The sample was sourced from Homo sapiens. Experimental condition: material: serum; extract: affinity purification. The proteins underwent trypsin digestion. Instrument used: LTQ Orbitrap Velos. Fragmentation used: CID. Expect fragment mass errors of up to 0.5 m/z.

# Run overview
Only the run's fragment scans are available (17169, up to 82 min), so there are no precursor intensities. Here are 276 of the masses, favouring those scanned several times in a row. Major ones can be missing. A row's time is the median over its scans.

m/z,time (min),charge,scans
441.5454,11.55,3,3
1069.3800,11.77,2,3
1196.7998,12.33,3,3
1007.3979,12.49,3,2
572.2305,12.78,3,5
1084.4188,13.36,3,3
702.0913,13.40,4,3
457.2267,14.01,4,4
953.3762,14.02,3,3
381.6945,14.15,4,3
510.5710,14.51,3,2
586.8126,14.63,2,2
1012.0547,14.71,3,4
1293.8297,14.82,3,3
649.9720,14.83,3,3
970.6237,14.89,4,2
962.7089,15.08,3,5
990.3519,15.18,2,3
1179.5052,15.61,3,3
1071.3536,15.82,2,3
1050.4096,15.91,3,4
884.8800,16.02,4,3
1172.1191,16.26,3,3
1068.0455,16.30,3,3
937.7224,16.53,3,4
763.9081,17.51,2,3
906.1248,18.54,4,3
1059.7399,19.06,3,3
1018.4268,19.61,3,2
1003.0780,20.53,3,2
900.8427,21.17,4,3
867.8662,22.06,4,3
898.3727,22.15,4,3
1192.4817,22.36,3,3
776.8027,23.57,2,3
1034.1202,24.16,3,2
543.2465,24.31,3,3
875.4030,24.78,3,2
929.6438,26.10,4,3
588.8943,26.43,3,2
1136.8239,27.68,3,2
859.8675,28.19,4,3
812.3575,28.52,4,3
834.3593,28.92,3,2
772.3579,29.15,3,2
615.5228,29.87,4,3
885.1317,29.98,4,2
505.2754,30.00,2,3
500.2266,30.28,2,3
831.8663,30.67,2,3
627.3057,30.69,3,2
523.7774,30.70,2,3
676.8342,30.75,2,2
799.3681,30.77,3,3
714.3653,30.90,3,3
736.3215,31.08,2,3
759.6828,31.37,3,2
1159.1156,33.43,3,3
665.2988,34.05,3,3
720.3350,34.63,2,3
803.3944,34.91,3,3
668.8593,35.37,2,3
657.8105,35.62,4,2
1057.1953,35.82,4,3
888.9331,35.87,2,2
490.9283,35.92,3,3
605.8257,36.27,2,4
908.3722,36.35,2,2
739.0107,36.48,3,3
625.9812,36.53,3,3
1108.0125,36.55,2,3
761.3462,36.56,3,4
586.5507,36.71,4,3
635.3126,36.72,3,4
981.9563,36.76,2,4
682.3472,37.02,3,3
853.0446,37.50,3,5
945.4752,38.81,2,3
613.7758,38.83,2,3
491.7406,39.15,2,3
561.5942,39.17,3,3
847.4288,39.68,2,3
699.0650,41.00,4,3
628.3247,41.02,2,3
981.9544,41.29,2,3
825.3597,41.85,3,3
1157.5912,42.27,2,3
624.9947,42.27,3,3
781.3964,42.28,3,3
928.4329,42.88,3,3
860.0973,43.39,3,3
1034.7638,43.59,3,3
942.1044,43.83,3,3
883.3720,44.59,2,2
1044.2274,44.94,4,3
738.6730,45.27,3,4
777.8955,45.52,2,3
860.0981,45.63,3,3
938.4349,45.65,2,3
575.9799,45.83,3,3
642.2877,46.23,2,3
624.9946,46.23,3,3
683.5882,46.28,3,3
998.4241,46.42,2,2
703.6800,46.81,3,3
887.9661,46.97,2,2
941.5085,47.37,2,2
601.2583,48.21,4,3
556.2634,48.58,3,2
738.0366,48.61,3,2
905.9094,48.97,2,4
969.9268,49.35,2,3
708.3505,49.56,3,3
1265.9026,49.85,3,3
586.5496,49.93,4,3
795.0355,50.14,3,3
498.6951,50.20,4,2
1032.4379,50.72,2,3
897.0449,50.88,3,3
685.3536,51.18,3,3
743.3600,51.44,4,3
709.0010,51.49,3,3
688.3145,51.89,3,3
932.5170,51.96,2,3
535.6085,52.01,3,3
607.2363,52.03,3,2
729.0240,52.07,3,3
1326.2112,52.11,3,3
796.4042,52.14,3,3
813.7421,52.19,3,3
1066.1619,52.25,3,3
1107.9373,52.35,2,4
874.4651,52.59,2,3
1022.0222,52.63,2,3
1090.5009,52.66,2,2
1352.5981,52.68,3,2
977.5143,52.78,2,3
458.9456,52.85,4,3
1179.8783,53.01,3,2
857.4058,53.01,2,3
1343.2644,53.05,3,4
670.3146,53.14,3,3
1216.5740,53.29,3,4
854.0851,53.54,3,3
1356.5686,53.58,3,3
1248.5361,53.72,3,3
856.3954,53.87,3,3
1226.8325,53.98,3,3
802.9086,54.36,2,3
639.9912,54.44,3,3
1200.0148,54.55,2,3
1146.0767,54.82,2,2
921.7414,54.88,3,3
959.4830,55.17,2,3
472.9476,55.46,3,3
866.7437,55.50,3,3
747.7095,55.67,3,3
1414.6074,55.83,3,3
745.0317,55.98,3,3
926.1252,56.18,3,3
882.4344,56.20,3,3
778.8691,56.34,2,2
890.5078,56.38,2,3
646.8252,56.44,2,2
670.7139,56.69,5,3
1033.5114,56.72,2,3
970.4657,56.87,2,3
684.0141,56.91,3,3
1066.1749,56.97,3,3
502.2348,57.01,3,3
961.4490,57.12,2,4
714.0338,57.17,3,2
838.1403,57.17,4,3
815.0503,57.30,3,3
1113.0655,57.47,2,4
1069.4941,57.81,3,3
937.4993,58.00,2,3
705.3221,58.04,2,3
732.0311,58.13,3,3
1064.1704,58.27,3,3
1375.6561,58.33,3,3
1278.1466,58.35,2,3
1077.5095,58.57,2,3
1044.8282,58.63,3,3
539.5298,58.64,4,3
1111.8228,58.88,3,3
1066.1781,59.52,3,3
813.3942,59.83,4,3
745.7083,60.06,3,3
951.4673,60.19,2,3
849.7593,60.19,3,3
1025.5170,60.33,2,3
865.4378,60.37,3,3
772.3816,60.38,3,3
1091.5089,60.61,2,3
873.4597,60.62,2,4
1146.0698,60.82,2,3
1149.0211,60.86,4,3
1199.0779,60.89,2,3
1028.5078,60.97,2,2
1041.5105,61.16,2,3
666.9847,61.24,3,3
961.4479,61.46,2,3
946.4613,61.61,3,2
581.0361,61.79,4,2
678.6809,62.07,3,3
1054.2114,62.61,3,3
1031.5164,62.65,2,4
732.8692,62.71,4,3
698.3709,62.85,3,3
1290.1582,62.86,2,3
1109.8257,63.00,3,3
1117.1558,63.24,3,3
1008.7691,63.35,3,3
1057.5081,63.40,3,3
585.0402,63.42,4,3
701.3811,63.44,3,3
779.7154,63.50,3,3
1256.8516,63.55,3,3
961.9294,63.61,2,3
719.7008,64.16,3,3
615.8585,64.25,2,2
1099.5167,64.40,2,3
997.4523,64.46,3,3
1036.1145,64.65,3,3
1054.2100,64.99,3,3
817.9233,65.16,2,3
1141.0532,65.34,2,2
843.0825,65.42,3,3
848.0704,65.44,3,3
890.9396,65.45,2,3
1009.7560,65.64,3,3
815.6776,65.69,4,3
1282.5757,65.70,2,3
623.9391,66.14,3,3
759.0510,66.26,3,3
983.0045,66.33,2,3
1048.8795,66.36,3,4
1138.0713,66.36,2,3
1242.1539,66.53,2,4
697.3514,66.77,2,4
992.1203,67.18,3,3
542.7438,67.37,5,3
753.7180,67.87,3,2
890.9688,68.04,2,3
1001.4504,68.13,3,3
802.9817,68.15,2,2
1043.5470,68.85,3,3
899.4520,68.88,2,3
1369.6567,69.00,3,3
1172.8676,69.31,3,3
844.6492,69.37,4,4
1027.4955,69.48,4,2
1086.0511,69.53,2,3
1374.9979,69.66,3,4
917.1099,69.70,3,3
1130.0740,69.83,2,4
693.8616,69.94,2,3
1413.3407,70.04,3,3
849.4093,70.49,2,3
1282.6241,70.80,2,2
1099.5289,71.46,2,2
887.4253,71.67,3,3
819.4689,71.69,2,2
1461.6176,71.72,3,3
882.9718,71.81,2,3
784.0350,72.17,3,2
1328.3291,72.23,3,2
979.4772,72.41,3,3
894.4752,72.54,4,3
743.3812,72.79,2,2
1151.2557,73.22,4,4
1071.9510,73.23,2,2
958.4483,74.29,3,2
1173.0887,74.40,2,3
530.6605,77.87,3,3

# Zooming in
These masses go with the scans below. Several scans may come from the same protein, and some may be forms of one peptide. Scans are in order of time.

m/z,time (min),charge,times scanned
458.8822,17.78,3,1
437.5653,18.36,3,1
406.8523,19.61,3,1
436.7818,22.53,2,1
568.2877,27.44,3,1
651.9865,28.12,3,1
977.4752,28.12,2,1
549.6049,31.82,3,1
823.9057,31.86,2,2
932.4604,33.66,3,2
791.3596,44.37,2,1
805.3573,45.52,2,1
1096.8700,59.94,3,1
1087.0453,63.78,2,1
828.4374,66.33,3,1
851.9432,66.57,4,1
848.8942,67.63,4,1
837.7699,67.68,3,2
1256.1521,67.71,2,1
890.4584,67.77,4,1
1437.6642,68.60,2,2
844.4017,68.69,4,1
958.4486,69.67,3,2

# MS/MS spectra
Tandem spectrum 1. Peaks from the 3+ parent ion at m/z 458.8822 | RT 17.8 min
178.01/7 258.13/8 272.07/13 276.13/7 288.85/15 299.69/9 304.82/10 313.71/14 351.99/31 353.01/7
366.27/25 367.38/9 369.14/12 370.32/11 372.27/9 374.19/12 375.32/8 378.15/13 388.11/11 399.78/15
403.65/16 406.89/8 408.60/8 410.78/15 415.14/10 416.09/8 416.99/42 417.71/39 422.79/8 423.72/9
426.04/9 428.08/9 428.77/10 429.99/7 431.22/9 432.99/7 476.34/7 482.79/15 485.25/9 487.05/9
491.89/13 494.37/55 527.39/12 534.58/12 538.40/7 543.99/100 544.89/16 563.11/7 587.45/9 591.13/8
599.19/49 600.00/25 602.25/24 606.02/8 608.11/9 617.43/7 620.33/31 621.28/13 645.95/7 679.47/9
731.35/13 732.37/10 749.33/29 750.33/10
Peak identities:
mz,ion
276.13,y2
476.34,y4
563.11,y5
620.33,y6
749.33,y7
494.37,y9^2
543.99,y10^2
388.11,b3
313.71,b5^2
378.15,b6^2
406.89,b7^2
258.13,y2-H2O
272.07,b2-NH3
608.11,y11^2 or b5-H2O
621.28,y6 M+1
750.33,y7 M+1
Proposed peptide: C(+57.02)QVTHEGSTVEK
Match confidence: 99%
Source protein: Immunoglobulin lambda constant 3 (IGLC3, P0DOY3) (or a close relative)

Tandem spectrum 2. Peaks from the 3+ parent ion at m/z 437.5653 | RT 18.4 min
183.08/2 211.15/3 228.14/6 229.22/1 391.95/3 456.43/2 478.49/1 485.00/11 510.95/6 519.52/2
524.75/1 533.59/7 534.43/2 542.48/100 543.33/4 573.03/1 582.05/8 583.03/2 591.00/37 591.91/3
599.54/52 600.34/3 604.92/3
Peak identities:
mz,ion
391.95,y6^2
456.43,y7^2
485.00,y8^2
542.48,y9^2
599.54,y10^2
228.14,b2
211.15,b2-NH3
Proposed peptide: LNN(+0.98)GEITQHRK
Match confidence: 95%
Source protein: C4b-binding protein alpha chain (C4BPA, P04003)

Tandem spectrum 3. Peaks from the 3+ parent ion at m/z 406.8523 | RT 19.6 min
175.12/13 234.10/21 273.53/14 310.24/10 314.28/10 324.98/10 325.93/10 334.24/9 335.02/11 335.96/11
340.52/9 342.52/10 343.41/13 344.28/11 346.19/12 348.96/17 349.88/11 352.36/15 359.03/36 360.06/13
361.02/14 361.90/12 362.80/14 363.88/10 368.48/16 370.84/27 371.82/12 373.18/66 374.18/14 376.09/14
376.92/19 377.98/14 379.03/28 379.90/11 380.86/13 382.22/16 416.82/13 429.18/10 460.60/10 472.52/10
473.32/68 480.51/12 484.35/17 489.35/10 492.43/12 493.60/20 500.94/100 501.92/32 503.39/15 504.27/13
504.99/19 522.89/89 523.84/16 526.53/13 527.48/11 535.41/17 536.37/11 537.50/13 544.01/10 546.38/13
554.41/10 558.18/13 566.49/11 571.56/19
Peak identities:
mz,ion
234.10,y2
416.82,y7^2
473.32,y8^2
522.89,y9^2
348.96,y3 or y9^3
Proposed peptide: SSVIHC(+57.02)DADSK
Match confidence: 99%
Source protein: C4b-binding protein alpha chain (C4BPA, P04003)

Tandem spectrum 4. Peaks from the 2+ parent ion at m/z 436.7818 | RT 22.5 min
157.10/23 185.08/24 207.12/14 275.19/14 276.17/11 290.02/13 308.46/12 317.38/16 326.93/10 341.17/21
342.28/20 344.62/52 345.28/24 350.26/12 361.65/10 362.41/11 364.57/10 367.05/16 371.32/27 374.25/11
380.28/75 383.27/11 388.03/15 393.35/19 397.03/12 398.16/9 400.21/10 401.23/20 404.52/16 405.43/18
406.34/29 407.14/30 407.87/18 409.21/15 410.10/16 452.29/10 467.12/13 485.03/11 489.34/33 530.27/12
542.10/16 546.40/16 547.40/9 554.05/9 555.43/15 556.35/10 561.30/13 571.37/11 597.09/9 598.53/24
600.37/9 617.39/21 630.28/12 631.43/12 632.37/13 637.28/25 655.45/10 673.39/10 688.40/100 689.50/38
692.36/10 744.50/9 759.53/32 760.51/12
Peak identities:
mz,ion
275.19,y2
489.34,y4
617.39,y5
688.40,y6
344.62,y6^2
759.53,y7
380.28,y7^2
185.08,b2
600.37,y5-NH3
157.10,a2
689.50,y6 M+1
760.51,y7 M+1
Proposed peptide: LAAQTIKK
Match confidence: 99%
Source protein: Inter-alpha-trypsin inhibitor heavy chain H1 (ITIH1, P19827)

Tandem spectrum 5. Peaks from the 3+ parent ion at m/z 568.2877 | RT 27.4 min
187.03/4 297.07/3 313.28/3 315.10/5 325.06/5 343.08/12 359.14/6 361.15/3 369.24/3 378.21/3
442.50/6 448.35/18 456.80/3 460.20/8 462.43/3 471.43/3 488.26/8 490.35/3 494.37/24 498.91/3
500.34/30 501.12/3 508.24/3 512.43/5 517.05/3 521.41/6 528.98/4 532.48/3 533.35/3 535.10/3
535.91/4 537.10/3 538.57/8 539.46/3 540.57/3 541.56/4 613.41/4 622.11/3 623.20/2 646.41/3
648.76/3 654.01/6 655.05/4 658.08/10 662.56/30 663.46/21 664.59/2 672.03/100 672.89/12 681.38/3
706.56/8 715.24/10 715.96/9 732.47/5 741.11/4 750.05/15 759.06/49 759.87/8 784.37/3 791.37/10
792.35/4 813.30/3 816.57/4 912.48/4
Peak identities:
mz,ion
359.14,y3
460.20,y4
662.56,y6
791.37,y7
672.03,y13^2
715.24,y14^2
759.06,y15^2
816.57,y16^2
187.03,b2
361.15,b4
813.30,b9
912.48,b10
750.05,y15-H2O^2
343.08,b4-H2O or b7^2
792.35,y7 M+1
Proposed peptide: ADSSPVKAGVETTTPS(+27.99)K
Match confidence: 85%
Source protein: Immunoglobulin lambda constant 3 (IGLC3, P0DOY3) (or a close relative)

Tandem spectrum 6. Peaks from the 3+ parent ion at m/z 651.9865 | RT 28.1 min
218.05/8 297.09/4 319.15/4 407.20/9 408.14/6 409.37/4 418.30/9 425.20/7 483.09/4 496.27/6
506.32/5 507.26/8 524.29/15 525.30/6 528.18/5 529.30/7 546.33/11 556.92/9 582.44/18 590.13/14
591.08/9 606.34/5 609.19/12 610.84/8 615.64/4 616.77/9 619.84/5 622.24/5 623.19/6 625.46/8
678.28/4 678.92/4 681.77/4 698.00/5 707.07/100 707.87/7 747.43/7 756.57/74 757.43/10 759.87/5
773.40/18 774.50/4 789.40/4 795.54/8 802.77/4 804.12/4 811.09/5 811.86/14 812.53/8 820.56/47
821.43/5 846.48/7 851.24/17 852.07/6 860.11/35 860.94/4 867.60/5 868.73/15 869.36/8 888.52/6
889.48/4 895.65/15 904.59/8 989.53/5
Peak identities: nothing assigned
Proposed peptide: unassigned

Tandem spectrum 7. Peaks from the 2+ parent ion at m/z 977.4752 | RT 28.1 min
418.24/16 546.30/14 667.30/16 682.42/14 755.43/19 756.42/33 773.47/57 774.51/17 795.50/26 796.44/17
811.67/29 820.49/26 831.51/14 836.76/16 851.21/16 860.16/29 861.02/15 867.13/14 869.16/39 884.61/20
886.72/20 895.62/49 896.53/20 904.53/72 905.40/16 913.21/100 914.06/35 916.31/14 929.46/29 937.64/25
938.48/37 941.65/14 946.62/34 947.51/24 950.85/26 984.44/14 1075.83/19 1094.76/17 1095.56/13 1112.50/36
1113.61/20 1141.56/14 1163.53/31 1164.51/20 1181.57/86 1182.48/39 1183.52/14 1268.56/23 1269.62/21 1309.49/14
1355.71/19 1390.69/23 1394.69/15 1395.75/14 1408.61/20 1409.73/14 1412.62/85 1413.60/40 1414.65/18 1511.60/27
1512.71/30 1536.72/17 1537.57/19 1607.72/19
Peak identities:
mz,ion
418.24,y4
546.30,y5
773.47,y7
1112.50,y10
1268.56,y12
1355.71,y13
1412.62,y14
1511.60,y15
756.42,y15^2
820.49,y16^2
884.61,y17^2
913.21,y18^2
1181.57,b12
1309.49,b13
1408.61,b14
1536.72,b15
1607.72,b16
869.16,b17^2
904.53,b18^2
755.43,y7-H2O
1163.53,b12-H2O
1390.69,b14-H2O
774.51,y7 M+1
1113.61,y10 M+1
1182.48,b12 M+1
1269.62,y12 M+1
1409.73,b14 M+1
1413.60,y14 M+1
1512.71,y15 M+1
1537.57,b15 M+1
Proposed peptide: EGKQVGSGVTTDQVQAEAK + a sodium ion in place of a proton (+21.982 Da) (site open)
Match confidence: 90%
Source protein: Immunoglobulin heavy constant mu (IGHM, P01871) (or a close relative)

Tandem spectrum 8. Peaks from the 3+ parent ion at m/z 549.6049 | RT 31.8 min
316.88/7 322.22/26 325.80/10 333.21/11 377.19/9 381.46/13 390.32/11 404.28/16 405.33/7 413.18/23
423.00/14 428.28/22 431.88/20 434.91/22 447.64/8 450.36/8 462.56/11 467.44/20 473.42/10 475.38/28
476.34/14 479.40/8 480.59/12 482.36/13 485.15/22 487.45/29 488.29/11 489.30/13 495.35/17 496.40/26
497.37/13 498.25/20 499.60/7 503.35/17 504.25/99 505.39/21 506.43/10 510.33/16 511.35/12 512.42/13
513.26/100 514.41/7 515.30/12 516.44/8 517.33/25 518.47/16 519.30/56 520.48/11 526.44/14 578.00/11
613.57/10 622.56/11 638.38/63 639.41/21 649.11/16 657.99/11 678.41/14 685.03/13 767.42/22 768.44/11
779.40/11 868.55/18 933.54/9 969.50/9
Peak identities:
mz,ion
333.21,y3
404.28,y4
475.38,y5
638.38,y6
767.42,y7
868.55,y8
434.91,y8^2
969.50,y9
428.28,b4
515.30,b5
678.41,b6
779.40,b7
390.32,b7^2
622.56,b11^2
657.99,b12^2
498.25,b5-NH3
639.41,y6 M+1
768.44,y7 M+1
Proposed peptide: NKANSYTTEYAASVK
Match confidence: 99%
Source protein: Immunoglobulin heavy variable 3-72 (IGHV3-72, A0A0B4J1Y9)

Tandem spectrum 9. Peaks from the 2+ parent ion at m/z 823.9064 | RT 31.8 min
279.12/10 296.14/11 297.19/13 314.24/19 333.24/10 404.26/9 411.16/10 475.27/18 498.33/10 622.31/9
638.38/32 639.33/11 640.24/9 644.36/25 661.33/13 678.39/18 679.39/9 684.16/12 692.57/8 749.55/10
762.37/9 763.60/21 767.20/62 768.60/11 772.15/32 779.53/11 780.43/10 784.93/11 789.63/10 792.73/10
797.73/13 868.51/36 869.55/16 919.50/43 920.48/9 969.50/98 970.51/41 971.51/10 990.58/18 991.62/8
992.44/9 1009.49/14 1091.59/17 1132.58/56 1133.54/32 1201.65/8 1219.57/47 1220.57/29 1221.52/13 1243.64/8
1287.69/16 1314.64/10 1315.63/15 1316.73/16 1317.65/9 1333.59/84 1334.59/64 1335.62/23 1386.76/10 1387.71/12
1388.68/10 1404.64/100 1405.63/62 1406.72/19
Same neutral mass as scan 8, at another charge and at about the same time. Shared peaks include that scan's b6, b11^2, y3, y4, y5, y6, y8 and y9.
Peak identities:
mz,ion
333.24,y3
404.26,y4
475.27,y5
638.38,y6
868.51,y8
969.50,y9
1132.58,y10
1219.57,y11
1333.59,y12
1404.64,y13
314.24,b3
678.39,b6
1009.49,b9
1243.64,b11
622.31,b11^2
1314.64,b12
1315.63,y12-H2O
296.14,b3-H2O
297.19,b3-NH3
411.16,b4-NH3
498.33,b5-NH3
661.33,b6-NH3
762.37,b7-NH3
992.44,b9-NH3
692.57,b13-H2O^2
639.33,y6 M+1
679.39,b6 M+1
869.55,y8 M+1
970.51,y9 M+1
1133.54,y10 M+1
1220.57,y11 M+1
1334.59,y12 M+1
1405.63,y13 M+1
Proposed peptide: NKANSYTTEYAASVK
Match confidence: 99%
Source protein: Immunoglobulin heavy variable 3-72 (IGHV3-72, A0A0B4J1Y9)

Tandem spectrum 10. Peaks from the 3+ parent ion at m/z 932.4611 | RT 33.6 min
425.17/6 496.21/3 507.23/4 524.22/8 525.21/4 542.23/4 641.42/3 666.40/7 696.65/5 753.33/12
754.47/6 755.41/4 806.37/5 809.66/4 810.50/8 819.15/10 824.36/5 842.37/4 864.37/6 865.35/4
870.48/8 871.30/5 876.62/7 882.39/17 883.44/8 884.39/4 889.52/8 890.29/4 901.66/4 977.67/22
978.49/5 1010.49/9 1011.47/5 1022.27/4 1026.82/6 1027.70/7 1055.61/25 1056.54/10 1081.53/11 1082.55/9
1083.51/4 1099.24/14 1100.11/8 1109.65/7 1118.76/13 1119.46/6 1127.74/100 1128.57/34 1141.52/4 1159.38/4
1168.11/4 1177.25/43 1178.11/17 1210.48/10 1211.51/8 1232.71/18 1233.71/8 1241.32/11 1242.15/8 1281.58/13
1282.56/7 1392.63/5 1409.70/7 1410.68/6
Peak identities:
mz,ion
666.40,y6
753.33,y7
882.39,y8
1010.49,y9
1081.53,y10
1210.48,y11
1281.58,y12
641.42,y12^2
1409.70,y13
819.15,y15^2
876.62,y16^2
977.67,y18^2
1055.61,y20^2
1099.24,y21^2
1127.74,y22^2
1177.25,y23^2
1241.32,y24^2
870.48,y25^3
889.52,y26^3
542.23,b5
842.37,b9
864.37,y8-H2O
1392.63,y13-NH3
425.17,b4-H2O
524.22,b5-H2O
824.36,b9-H2O
1141.52,b12-H2O
754.47,y7 M+1
883.44,y8 M+1
1011.47,y9 M+1
1082.55,y10 M+1
1211.51,y11 M+1
1282.56,y12 M+1
1410.68,y13 M+1
Proposed peptide: EGKQVGSGVTTDQVQAEAKESGPTTYK
Match confidence: 99%
Source protein: Immunoglobulin heavy constant mu (IGHM, P01871) (or a close relative)

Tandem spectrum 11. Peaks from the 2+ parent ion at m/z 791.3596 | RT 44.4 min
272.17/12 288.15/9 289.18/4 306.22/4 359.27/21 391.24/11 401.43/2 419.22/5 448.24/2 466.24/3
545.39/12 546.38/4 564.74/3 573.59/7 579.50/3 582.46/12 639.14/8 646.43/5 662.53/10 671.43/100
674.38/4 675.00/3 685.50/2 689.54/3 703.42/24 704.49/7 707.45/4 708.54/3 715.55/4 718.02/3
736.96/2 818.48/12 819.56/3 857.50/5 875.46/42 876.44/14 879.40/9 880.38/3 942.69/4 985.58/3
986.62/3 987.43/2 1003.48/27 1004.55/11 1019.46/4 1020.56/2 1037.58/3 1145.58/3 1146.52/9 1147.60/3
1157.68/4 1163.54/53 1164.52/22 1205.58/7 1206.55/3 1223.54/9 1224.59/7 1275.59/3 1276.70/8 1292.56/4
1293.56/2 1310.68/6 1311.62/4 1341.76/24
Peak identities:
mz,ion
272.17,y2
359.27,y3
545.39,y4
646.43,y5
703.42,y6
818.48,y7
875.46,y8
1003.48,y9
1163.54,y10
582.46,y10^2
1276.70,y11
674.38,y12^2
718.02,y13^2
306.22,b3
419.22,b4
707.45,b6
879.40,b8
1037.58,b10
1223.54,b11
1310.68,b12
857.50,y8-H2O
985.58,y9-H2O
1145.58,y10-H2O
1146.52,y10-NH3
288.15,b3-H2O
1019.46,b10-H2O
1205.58,b11-H2O
1292.56,b12-H2O
391.24,a4
546.38,y4 M+1
704.49,y6 M+1
819.56,y7 M+1
876.44,y8 M+1
880.38,b8 M+1
1004.55,y9 M+1
1147.60,y10-NH3 M+1
1164.52,y10 M+1
1224.59,b11 M+1
1311.62,b12 M+1
Proposed peptide: FSAIC(+57.02)QGDGTWSPR
Match confidence: 99%
Source protein: C4b-binding protein alpha chain (C4BPA, P04003)

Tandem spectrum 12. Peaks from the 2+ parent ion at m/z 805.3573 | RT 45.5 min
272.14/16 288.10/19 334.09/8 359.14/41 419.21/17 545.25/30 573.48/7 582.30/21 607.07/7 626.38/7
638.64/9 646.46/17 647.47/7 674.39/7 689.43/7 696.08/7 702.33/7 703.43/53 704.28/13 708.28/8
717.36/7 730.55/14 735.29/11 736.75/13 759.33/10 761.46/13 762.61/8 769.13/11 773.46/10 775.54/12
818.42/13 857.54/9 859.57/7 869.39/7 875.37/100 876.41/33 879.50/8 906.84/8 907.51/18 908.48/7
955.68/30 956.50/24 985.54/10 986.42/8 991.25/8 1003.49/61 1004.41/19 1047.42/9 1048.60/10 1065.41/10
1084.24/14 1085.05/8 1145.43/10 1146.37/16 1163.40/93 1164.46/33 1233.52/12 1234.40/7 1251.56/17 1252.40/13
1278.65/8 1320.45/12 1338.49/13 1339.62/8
Compared with scan 11, this peptide measures about 28.00 Da heavier. The peaks in common include scan 11's y5, y6, y7, y8, y9, y10, y10^2 and y12^2. Moved by the same mass: that scan's b3 to 334.09, b6 to 735.29, b8 to 907.51, b10 to 1065.41, b11 to 1251.56.
Peak identities:
mz,ion
272.14,y2
359.14,y3
545.25,y4
646.46,y5
703.43,y6
818.42,y7
875.37,y8
1003.49,y9
1163.40,y10
582.30,y10^2
674.39,y12^2
334.09,b3
607.07,b5
735.29,b6
907.51,b8
1065.41,b10
1251.56,b11
1338.49,b12
985.54,y9-H2O
1145.43,y10-H2O
1146.37,y10-NH3
573.48,y10-H2O^2
717.36,b6-H2O
1047.42,b10-H2O
1233.52,b11-H2O
1320.45,b12-H2O
419.21,a4
879.50,a8
647.47,y5 M+1
704.28,y6 M+1
876.41,y8 M+1
908.48,b8 M+1
1004.41,y9 M+1
1164.46,y10 M+1
1252.40,b11 M+1
1339.62,b12 M+1
Proposed peptide: FS(+27.99)AIC(+57.02)QGDGTWSPR
Match confidence: 75%
Competing matches: (+27.99)-FSAIC(+57.02)QGDGTWSPR 15%
Source protein: C4b-binding protein alpha chain (C4BPA, P04003)

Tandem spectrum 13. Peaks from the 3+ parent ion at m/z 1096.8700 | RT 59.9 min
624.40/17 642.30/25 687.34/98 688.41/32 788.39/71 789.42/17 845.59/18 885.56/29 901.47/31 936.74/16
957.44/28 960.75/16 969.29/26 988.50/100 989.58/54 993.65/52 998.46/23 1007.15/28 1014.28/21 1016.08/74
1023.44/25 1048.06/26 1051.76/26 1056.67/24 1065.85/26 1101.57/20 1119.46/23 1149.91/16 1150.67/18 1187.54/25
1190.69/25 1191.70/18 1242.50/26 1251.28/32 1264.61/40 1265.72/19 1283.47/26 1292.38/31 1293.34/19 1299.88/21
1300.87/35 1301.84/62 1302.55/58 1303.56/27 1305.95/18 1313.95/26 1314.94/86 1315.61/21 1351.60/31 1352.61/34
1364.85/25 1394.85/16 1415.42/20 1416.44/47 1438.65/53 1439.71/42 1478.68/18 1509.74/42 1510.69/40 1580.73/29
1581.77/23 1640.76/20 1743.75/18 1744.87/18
Peak identities:
mz,ion
687.34,y5
788.39,y6
901.47,y7
988.50,y8
1101.57,y9
1264.61,y10
1351.60,y11
1438.65,y12
1509.74,y13
1580.73,y14
1743.75,y15
936.74,y16^2
1051.76,y18^2
1314.94,y23^2
1416.44,y25^2
1187.54,b12
1302.55,b13
969.29,b19^2
1251.28,b24^2
1301.84,b25^2
1478.68,b28^2
642.30,b7-H2O
688.41,y5 M+1
789.42,y6 M+1
989.58,y8 M+1
1265.72,y10 M+1
1303.56,b13 M+1
1439.71,y12 M+1
1510.69,y13 M+1
1581.77,y14 M+1
1744.87,y15 M+1
Proposed peptide: AGVETTTPSKQSN(+0.98)N(+0.98)KYAASSYLSLTPEQWK
Match confidence: 65%
Competing matches: AGVETTTPSKQ(+0.98)SN(+0.98)NKYAASSYLSLTPEQWK 15%; AGVETTTPSKQSN(+0.98)NKYAASSYLSLTPEQWK via the M+1 peak 5%
Source protein: Immunoglobulin lambda constant 3 (IGLC3, P0DOY3) (or a close relative)

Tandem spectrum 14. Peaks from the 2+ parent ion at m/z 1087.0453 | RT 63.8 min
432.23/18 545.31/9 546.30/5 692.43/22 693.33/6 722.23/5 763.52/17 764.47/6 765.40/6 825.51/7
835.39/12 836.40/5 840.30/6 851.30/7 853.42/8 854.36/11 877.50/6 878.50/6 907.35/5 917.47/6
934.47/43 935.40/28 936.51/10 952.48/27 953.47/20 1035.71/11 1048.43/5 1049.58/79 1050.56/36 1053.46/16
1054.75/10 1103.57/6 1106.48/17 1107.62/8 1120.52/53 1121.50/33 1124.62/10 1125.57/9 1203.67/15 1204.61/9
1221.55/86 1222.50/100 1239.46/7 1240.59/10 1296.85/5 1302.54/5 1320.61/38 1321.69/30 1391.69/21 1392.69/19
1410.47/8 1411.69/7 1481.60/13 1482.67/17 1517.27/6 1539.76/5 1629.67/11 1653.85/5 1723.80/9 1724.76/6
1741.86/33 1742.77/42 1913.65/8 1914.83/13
Peak identities:
mz,ion
432.23,y4
545.31,y5
692.43,y6
763.52,y7
877.50,y8
934.47,y9
1049.58,y10
1120.52,y11
1221.55,y12
1320.61,y13
1391.69,y14
1653.85,y16
853.42,b8
952.48,b9
1053.46,b10
1124.62,b11
1239.46,b12
1481.60,b15
1741.86,b17
917.47,y9-NH3
1103.57,y11-NH3
1203.67,y12-H2O
1302.54,y13-H2O
765.40,b7-NH3
835.39,b8-H2O
1106.48,b11-H2O
825.51,a8
1723.80,b17-H2O or y17-NH3
693.33,y6 M+1
935.40,y9 M+1
953.47,b9 M+1
1050.56,y10 M+1
1107.62,b11-H2O M+1
1121.50,y11 M+1
1125.57,b11 M+1
1321.69,y13 M+1
1392.69,y14 M+1
1742.77,b17 M+1
Proposed peptide: TAFISDFAVTADGNAFIGDIK
Match confidence: 99%
Source protein: Inter-alpha-trypsin inhibitor heavy chain H1 (ITIH1, P19827)

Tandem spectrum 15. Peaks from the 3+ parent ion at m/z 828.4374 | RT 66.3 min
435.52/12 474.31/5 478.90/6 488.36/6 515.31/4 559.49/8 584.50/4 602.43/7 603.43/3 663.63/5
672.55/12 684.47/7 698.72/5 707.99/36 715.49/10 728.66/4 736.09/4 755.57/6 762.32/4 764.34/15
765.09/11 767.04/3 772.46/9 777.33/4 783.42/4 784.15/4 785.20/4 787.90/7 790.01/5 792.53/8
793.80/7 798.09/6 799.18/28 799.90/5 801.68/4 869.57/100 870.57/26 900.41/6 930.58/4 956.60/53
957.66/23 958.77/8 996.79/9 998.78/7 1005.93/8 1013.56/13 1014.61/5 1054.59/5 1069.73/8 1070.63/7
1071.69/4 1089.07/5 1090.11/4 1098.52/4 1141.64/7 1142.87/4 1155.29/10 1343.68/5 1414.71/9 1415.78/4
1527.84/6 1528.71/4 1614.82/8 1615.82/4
Peak identities:
mz,ion
488.36,y4
559.49,y5
715.49,y7
772.46,y8
869.57,y9
435.52,y9^2
956.60,y10
478.90,y10^2
1069.73,y11
736.09,y16^2
792.53,y17^2
1005.93,y21^2
474.31,b5
684.47,b7
1013.56,b10
1070.63,b11
1343.68,b14
672.55,b14^2
1414.71,b15
1527.84,b16
764.34,b16^2
1614.82,b17
998.78,b22^2
1155.29,b25^2
996.79,y21-H2O^2
799.18,b17-H2O^2
870.57,y9 M+1
957.66,y10 M+1
1014.61,b10 M+1
1071.69,b11 M+1
1415.78,b15 M+1
1528.71,b16 M+1
1615.82,b17 M+1
Proposed peptide: VTASDPLDTLGSEGALSPGGVASLLR
Match confidence: 99%
Source protein: Complement C4-B (C4B, P0C0L5) (or a close relative)

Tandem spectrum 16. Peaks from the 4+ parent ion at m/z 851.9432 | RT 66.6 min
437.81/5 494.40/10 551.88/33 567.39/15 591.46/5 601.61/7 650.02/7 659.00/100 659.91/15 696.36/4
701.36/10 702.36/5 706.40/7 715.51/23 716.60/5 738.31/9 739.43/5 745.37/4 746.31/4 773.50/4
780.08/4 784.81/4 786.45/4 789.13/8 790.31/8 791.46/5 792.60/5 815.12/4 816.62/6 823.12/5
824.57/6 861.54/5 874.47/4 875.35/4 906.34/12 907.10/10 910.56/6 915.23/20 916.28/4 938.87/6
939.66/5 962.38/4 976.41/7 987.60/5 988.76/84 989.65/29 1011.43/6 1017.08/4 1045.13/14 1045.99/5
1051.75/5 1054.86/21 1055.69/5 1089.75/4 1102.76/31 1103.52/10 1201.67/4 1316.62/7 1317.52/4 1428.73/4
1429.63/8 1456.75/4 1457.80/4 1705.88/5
Peak identities:
mz,ion
591.46,y5
861.54,y8
976.41,y9
738.31,y14^2
567.39,y16^3
988.76,y18^2
1045.13,y19^2
1102.76,y20^2
745.37,b6
874.47,b7
437.81,b7^2
987.60,b8
494.40,b8^2
551.88,b9^2
1201.67,b10
1316.62,b11
659.00,b11^2
1429.63,b12
715.51,b12^2
789.13,b13^2
1705.88,b14
701.36,b18^3
1456.75,y14-H2O
906.34,y17-H2O^2 or y17-NH3^2
915.23,y17^2 or b24^3
1054.86,b28^3 or y28-H2O^3
1317.52,b11 M+1
Proposed peptide: (-17.03)-QLVHHFEIDVDIFEPQGISKLDAQASFLPK
Match confidence: 99%
Source protein: Inter-alpha-trypsin inhibitor heavy chain H1 (ITIH1, P19827)

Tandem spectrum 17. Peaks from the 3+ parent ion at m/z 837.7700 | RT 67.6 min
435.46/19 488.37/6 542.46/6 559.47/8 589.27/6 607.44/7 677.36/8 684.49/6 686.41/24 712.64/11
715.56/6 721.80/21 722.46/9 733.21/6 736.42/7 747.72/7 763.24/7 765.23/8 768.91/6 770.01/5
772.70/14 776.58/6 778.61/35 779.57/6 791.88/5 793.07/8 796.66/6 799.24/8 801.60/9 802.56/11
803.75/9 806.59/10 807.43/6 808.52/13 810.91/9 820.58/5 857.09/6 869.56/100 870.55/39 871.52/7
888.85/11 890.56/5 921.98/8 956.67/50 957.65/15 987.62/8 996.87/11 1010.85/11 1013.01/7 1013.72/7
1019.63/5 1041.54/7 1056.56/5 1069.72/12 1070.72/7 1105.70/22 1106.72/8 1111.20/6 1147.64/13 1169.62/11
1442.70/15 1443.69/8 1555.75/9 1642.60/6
Peak identities:
mz,ion
488.37,y4
559.47,y5
715.56,y7
772.70,y8
869.56,y9
435.46,y9^2
956.67,y10
1069.72,y11
806.59,y17^2
857.09,y18^2
1019.63,y21^2
684.49,b7
686.41,b14^2
1442.70,b15
1555.75,b16
778.61,b16^2
542.46,y5-NH3
677.36,b14-H2O^2
721.80,b15^2 or y15^2
957.65,y10 M+1
1443.69,b15 M+1
Proposed peptide: VTASDPLDTLGS(+27.99)EGALSPGGVASLLR
Match confidence: 35%
Competing matches: VTASDPLDT(+27.99)LGSEGALSPGGVASLLR 35%
Source protein: Complement C4-B (C4B, P0C0L5) (or a close relative), if the peptide is right

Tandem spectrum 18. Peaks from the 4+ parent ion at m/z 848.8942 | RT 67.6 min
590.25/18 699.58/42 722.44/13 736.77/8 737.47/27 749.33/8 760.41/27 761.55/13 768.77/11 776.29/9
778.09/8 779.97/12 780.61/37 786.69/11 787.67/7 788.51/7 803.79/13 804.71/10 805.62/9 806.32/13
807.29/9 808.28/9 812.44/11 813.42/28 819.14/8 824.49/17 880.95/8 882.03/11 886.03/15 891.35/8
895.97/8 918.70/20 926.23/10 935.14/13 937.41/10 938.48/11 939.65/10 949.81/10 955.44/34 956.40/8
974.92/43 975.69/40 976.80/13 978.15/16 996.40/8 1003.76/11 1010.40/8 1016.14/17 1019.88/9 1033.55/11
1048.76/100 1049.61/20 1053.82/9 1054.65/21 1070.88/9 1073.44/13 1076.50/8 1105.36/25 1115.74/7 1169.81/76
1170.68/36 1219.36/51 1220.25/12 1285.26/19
Peak identities:
mz,ion
590.25,y5
737.47,y6
824.49,y7
955.44,y8
1054.65,y9
918.70,b16^2
780.61,b20^3
1285.26,b22^2
938.48,y8-NH3
1076.50,y18-H2O^2
956.40,y8 M+1
Proposed peptide: GRFPLYN(+0.98)LGFGHNVDFNFLEVMSM(+15.99)ENN(+0.98)GR
Match confidence: 25%
Competing matches: GRFPLYNLGFGHN(+0.98)VDFNFLEVMSM(+15.99)ENN(+0.98)GR 25%; GRFPLYNLGFGHNVDFN(+0.98)FLEVMSM(+15.99)ENN(+0.98)GR 15%; GRFPLYN(+0.98)LGFGHNVDFNFLEVMSM(+15.99)EN(+0.98)NGR 5%
Source protein: Inter-alpha-trypsin inhibitor heavy chain H1 (ITIH1, P19827), if the peptide is right

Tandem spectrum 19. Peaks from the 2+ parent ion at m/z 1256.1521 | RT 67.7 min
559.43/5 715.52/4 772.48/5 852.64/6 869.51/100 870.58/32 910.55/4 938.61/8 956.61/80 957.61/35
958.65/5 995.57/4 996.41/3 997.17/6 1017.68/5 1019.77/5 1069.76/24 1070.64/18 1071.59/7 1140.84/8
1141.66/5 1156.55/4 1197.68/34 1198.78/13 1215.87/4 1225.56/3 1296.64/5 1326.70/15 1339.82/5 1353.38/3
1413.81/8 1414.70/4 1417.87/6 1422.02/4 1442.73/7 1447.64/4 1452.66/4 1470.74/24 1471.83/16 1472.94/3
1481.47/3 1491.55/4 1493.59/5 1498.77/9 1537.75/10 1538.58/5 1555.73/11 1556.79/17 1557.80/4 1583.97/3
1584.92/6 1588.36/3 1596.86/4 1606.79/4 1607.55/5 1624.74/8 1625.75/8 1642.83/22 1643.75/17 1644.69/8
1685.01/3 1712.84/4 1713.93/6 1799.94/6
Peak identities: nothing assigned
Proposed peptide: not identified

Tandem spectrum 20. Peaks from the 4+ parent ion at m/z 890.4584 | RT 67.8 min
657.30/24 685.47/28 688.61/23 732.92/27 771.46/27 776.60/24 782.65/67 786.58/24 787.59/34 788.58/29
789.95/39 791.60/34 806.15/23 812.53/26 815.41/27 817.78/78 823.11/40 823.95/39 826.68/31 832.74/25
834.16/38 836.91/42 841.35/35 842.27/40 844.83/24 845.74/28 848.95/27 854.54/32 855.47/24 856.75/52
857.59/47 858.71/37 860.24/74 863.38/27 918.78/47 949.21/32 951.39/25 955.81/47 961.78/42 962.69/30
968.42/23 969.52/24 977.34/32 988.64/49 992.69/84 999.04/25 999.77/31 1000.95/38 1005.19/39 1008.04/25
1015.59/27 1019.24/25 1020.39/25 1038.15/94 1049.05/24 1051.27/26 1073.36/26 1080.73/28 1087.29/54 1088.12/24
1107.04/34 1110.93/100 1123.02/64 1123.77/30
Peak identities:
mz,ion
817.78,y16^2
949.21,y18^2
992.69,y19^2
1049.05,y20^2
1123.02,y21^2
771.46,y7-NH3
657.30,b6-H2O or y6-H2O
Proposed peptide: EVAFDLEIPKTAFISDFAVTADGNAFIGDIKDK via the M+1 peak
Match confidence: 99%
Source protein: Inter-alpha-trypsin inhibitor heavy chain H1 (ITIH1, P19827)

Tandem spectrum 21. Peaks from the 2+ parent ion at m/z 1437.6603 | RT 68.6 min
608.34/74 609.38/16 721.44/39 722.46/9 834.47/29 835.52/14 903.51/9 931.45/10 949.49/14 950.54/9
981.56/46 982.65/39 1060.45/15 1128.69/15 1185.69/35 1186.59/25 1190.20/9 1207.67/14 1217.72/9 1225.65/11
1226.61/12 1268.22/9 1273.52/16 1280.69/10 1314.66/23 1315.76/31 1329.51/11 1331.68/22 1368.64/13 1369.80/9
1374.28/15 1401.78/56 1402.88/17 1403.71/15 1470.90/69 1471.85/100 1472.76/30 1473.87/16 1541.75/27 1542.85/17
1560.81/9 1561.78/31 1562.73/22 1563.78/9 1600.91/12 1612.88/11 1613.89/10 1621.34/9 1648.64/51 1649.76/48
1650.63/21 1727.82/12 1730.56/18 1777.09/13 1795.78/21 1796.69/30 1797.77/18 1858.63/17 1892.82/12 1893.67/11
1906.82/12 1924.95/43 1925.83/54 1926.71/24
Peak identities:
mz,ion
608.34,y6
721.44,y7
834.47,y8
981.56,y9
1128.69,y10
1185.69,y11
1314.66,y12
1401.78,y13
1561.78,y14
1648.64,y15
1795.78,y16
1924.95,y17
949.49,b9
1225.65,b11
1892.82,b17
931.45,b9-H2O
1060.45,b10-H2O
1207.67,b11-H2O
1541.75,b14-H2O
1727.82,b16-H2O
609.38,y6 M+1
722.46,y7 M+1
835.52,y8 M+1
950.54,b9 M+1
1186.59,y11 M+1
1402.88,y13 M+1
1542.85,b14-H2O M+1
1562.73,y14 M+1
1649.76,y15 M+1
1893.67,b17 M+1
1925.83,y17 M+1
Proposed peptide: TDLSFGSQIEFSC(+57.02)SEGFFLIGSTTSR via the M+1 peak
Match confidence: 75%
Source protein: C4b-binding protein alpha chain (C4BPA, P04003), if the peptide is right

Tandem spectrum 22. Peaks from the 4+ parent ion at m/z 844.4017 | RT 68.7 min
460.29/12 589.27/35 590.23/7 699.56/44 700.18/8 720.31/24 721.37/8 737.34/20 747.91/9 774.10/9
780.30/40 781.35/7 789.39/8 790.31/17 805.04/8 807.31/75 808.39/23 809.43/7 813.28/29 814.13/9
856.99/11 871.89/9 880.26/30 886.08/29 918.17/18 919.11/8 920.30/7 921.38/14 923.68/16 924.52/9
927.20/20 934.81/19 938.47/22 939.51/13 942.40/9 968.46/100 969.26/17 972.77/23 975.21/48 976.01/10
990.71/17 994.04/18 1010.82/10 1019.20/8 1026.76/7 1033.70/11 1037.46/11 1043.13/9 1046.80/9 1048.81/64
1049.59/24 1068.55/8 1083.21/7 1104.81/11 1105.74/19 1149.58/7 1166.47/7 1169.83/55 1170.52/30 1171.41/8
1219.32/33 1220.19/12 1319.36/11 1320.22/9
Peak identities:
mz,ion
460.29,y4
589.27,y5
720.31,y6
807.31,y7
938.47,y8
1037.46,y9
1166.47,y10
1105.74,y19^2
918.17,b16^2
975.21,b17^2
699.56,b18^3
1169.83,b20^2
780.30,b20^3
1219.32,b21^2
813.28,b21^3
856.99,b22^3
886.08,b23^3
1010.82,b26^3
789.39,y7-H2O
790.31,y7-NH3
921.38,y8-NH3
1149.58,y10-NH3
1319.36,b23-H2O^2
1048.81,b18^2 or b27^3
590.23,y5 M+1
721.37,y6 M+1
808.39,y7 M+1
939.51,y8 M+1
Proposed peptide: GRFPLYNLGFGHNVDFNFLEVMSMENNGR
Match confidence: 99%
Source protein: Inter-alpha-trypsin inhibitor heavy chain H1 (ITIH1, P19827)

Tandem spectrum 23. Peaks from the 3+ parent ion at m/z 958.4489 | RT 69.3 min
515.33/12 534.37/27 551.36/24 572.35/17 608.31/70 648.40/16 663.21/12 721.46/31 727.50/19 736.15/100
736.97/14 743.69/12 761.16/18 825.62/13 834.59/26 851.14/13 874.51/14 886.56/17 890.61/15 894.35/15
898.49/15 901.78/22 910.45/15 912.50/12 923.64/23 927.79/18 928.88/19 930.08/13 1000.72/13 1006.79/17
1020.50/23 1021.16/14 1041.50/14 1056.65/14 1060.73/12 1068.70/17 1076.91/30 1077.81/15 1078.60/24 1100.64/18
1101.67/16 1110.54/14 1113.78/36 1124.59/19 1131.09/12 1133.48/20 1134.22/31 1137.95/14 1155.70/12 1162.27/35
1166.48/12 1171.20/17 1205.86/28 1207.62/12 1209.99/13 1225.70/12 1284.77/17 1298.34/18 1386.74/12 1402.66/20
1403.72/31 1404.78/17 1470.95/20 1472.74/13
Peak identities:
mz,ion
551.36,y5
608.31,y6
721.46,y7
834.59,y8
898.49,y16^2
1155.70,y21^2
1386.74,y25^2
1078.60,b10
1225.70,b11
1472.74,b13
1020.50,b18^2
1162.27,b21^2
1205.86,b22^2
1207.62,b11-H2O
1124.59,b20-H2O^2
Proposed peptide: TDLSFGSQIEFSC(+57.02)SEGFFLIGSTTSR
Match confidence: 90%
Source protein: C4b-binding protein alpha chain (C4BPA, P04003)

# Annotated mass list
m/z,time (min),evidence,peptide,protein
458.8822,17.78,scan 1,C(+57.02)QVTHEGSTVEK,IGLC3 (or a close relative)
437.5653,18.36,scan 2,LNN(+0.98)GEITQHRK,C4BPA
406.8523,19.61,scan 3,SSVIHC(+57.02)DADSK,C4BPA
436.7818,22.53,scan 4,LAAQTIKK,ITIH1
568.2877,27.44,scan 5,ADSSPVKAGVETTTPS(+27.99)K,IGLC3 (or a close relative)
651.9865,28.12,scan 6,no label,-
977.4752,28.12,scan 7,"EGKQVGSGVTTDQVQAEAK and a sodium ion in place of a proton (+21.982 Da), position not fixed by the fragments",IGHM (or a close relative)
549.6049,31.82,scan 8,NKANSYTTEYAASVK,IGHV3-72
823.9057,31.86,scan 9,NKANSYTTEYAASVK,IGHV3-72
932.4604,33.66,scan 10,EGKQVGSGVTTDQVQAEAKESGPTTYK,IGHM (or a close relative)
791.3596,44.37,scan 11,FSAIC(+57.02)QGDGTWSPR,C4BPA
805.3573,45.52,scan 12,FS(+27.99)AIC(+57.02)QGDGTWSPR (site uncertain),C4BPA
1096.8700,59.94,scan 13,AGVETTTPSKQSN(+0.98)N(+0.98)KYAASSYLSLTPEQWK (modification uncertain),IGLC3 (or a close relative)
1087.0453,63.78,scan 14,TAFISDFAVTADGNAFIGDIK,ITIH1
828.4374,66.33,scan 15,VTASDPLDTLGSEGALSPGGVASLLR,C4B (or a close relative)
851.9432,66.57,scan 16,(-17.03)-QLVHHFEIDVDIFEPQGISKLDAQASFLPK,ITIH1
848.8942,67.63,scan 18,GRFPLYN(+0.98)LGFGHNVDFNFLEVMSM(+15.99)ENN(+0.98)GR (only a guess),"ITIH1, if the peptide is right"
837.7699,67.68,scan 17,VTASDPLDTLGS(+27.99)EGALSPGGVASLLR (only a guess),"C4B (or a close relative), if the peptide is right"
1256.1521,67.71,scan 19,no label,-
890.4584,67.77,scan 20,EVAFDLEIPKTAFISDFAVTADGNAFIGDIKDK via the M+1 peak,ITIH1
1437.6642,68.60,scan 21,TDLSFGSQIEFSC(+57.02)SEGFFLIGSTTSR via the M+1 peak (uncertain),"C4BPA, if the peptide is right"
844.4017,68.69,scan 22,GRFPLYNLGFGHNVDFNFLEVMSMENNGR,ITIH1
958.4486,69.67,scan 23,TDLSFGSQIEFSC(+57.02)SEGFFLIGSTTSR,C4BPA

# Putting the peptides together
- Scans 1, 5 and 13: 3 peptides of Immunoglobulin lambda constant 3 (IGLC3, P0DOY3). These scans cover residues 44-80 and 87-98 of its 106 residues. Each could also come from a close relative.
- Scans 2, 3, 11, 12 and 23: 4 peptides of C4b-binding protein alpha chain (C4BPA, P04003). These scans cover residues 128-153, 276-286, 370-380 and 405-418 of its 597 residues. Scan 21 may belong here too.
- Scans 4, 14, 16, 20 and 22: 5 peptides of Inter-alpha-trypsin inhibitor heavy chain H1 (ITIH1, P19827). These scans cover residues 84-116, 185-214, 216-223 and 426-454 of its 911 residues. Scan 18 may belong here too.
- Scans 7 and 10: 2 peptides of Immunoglobulin heavy constant mu (IGHM, P01871). These scans cover residues 151-177 of its 474 residues. Each could also come from a close relative.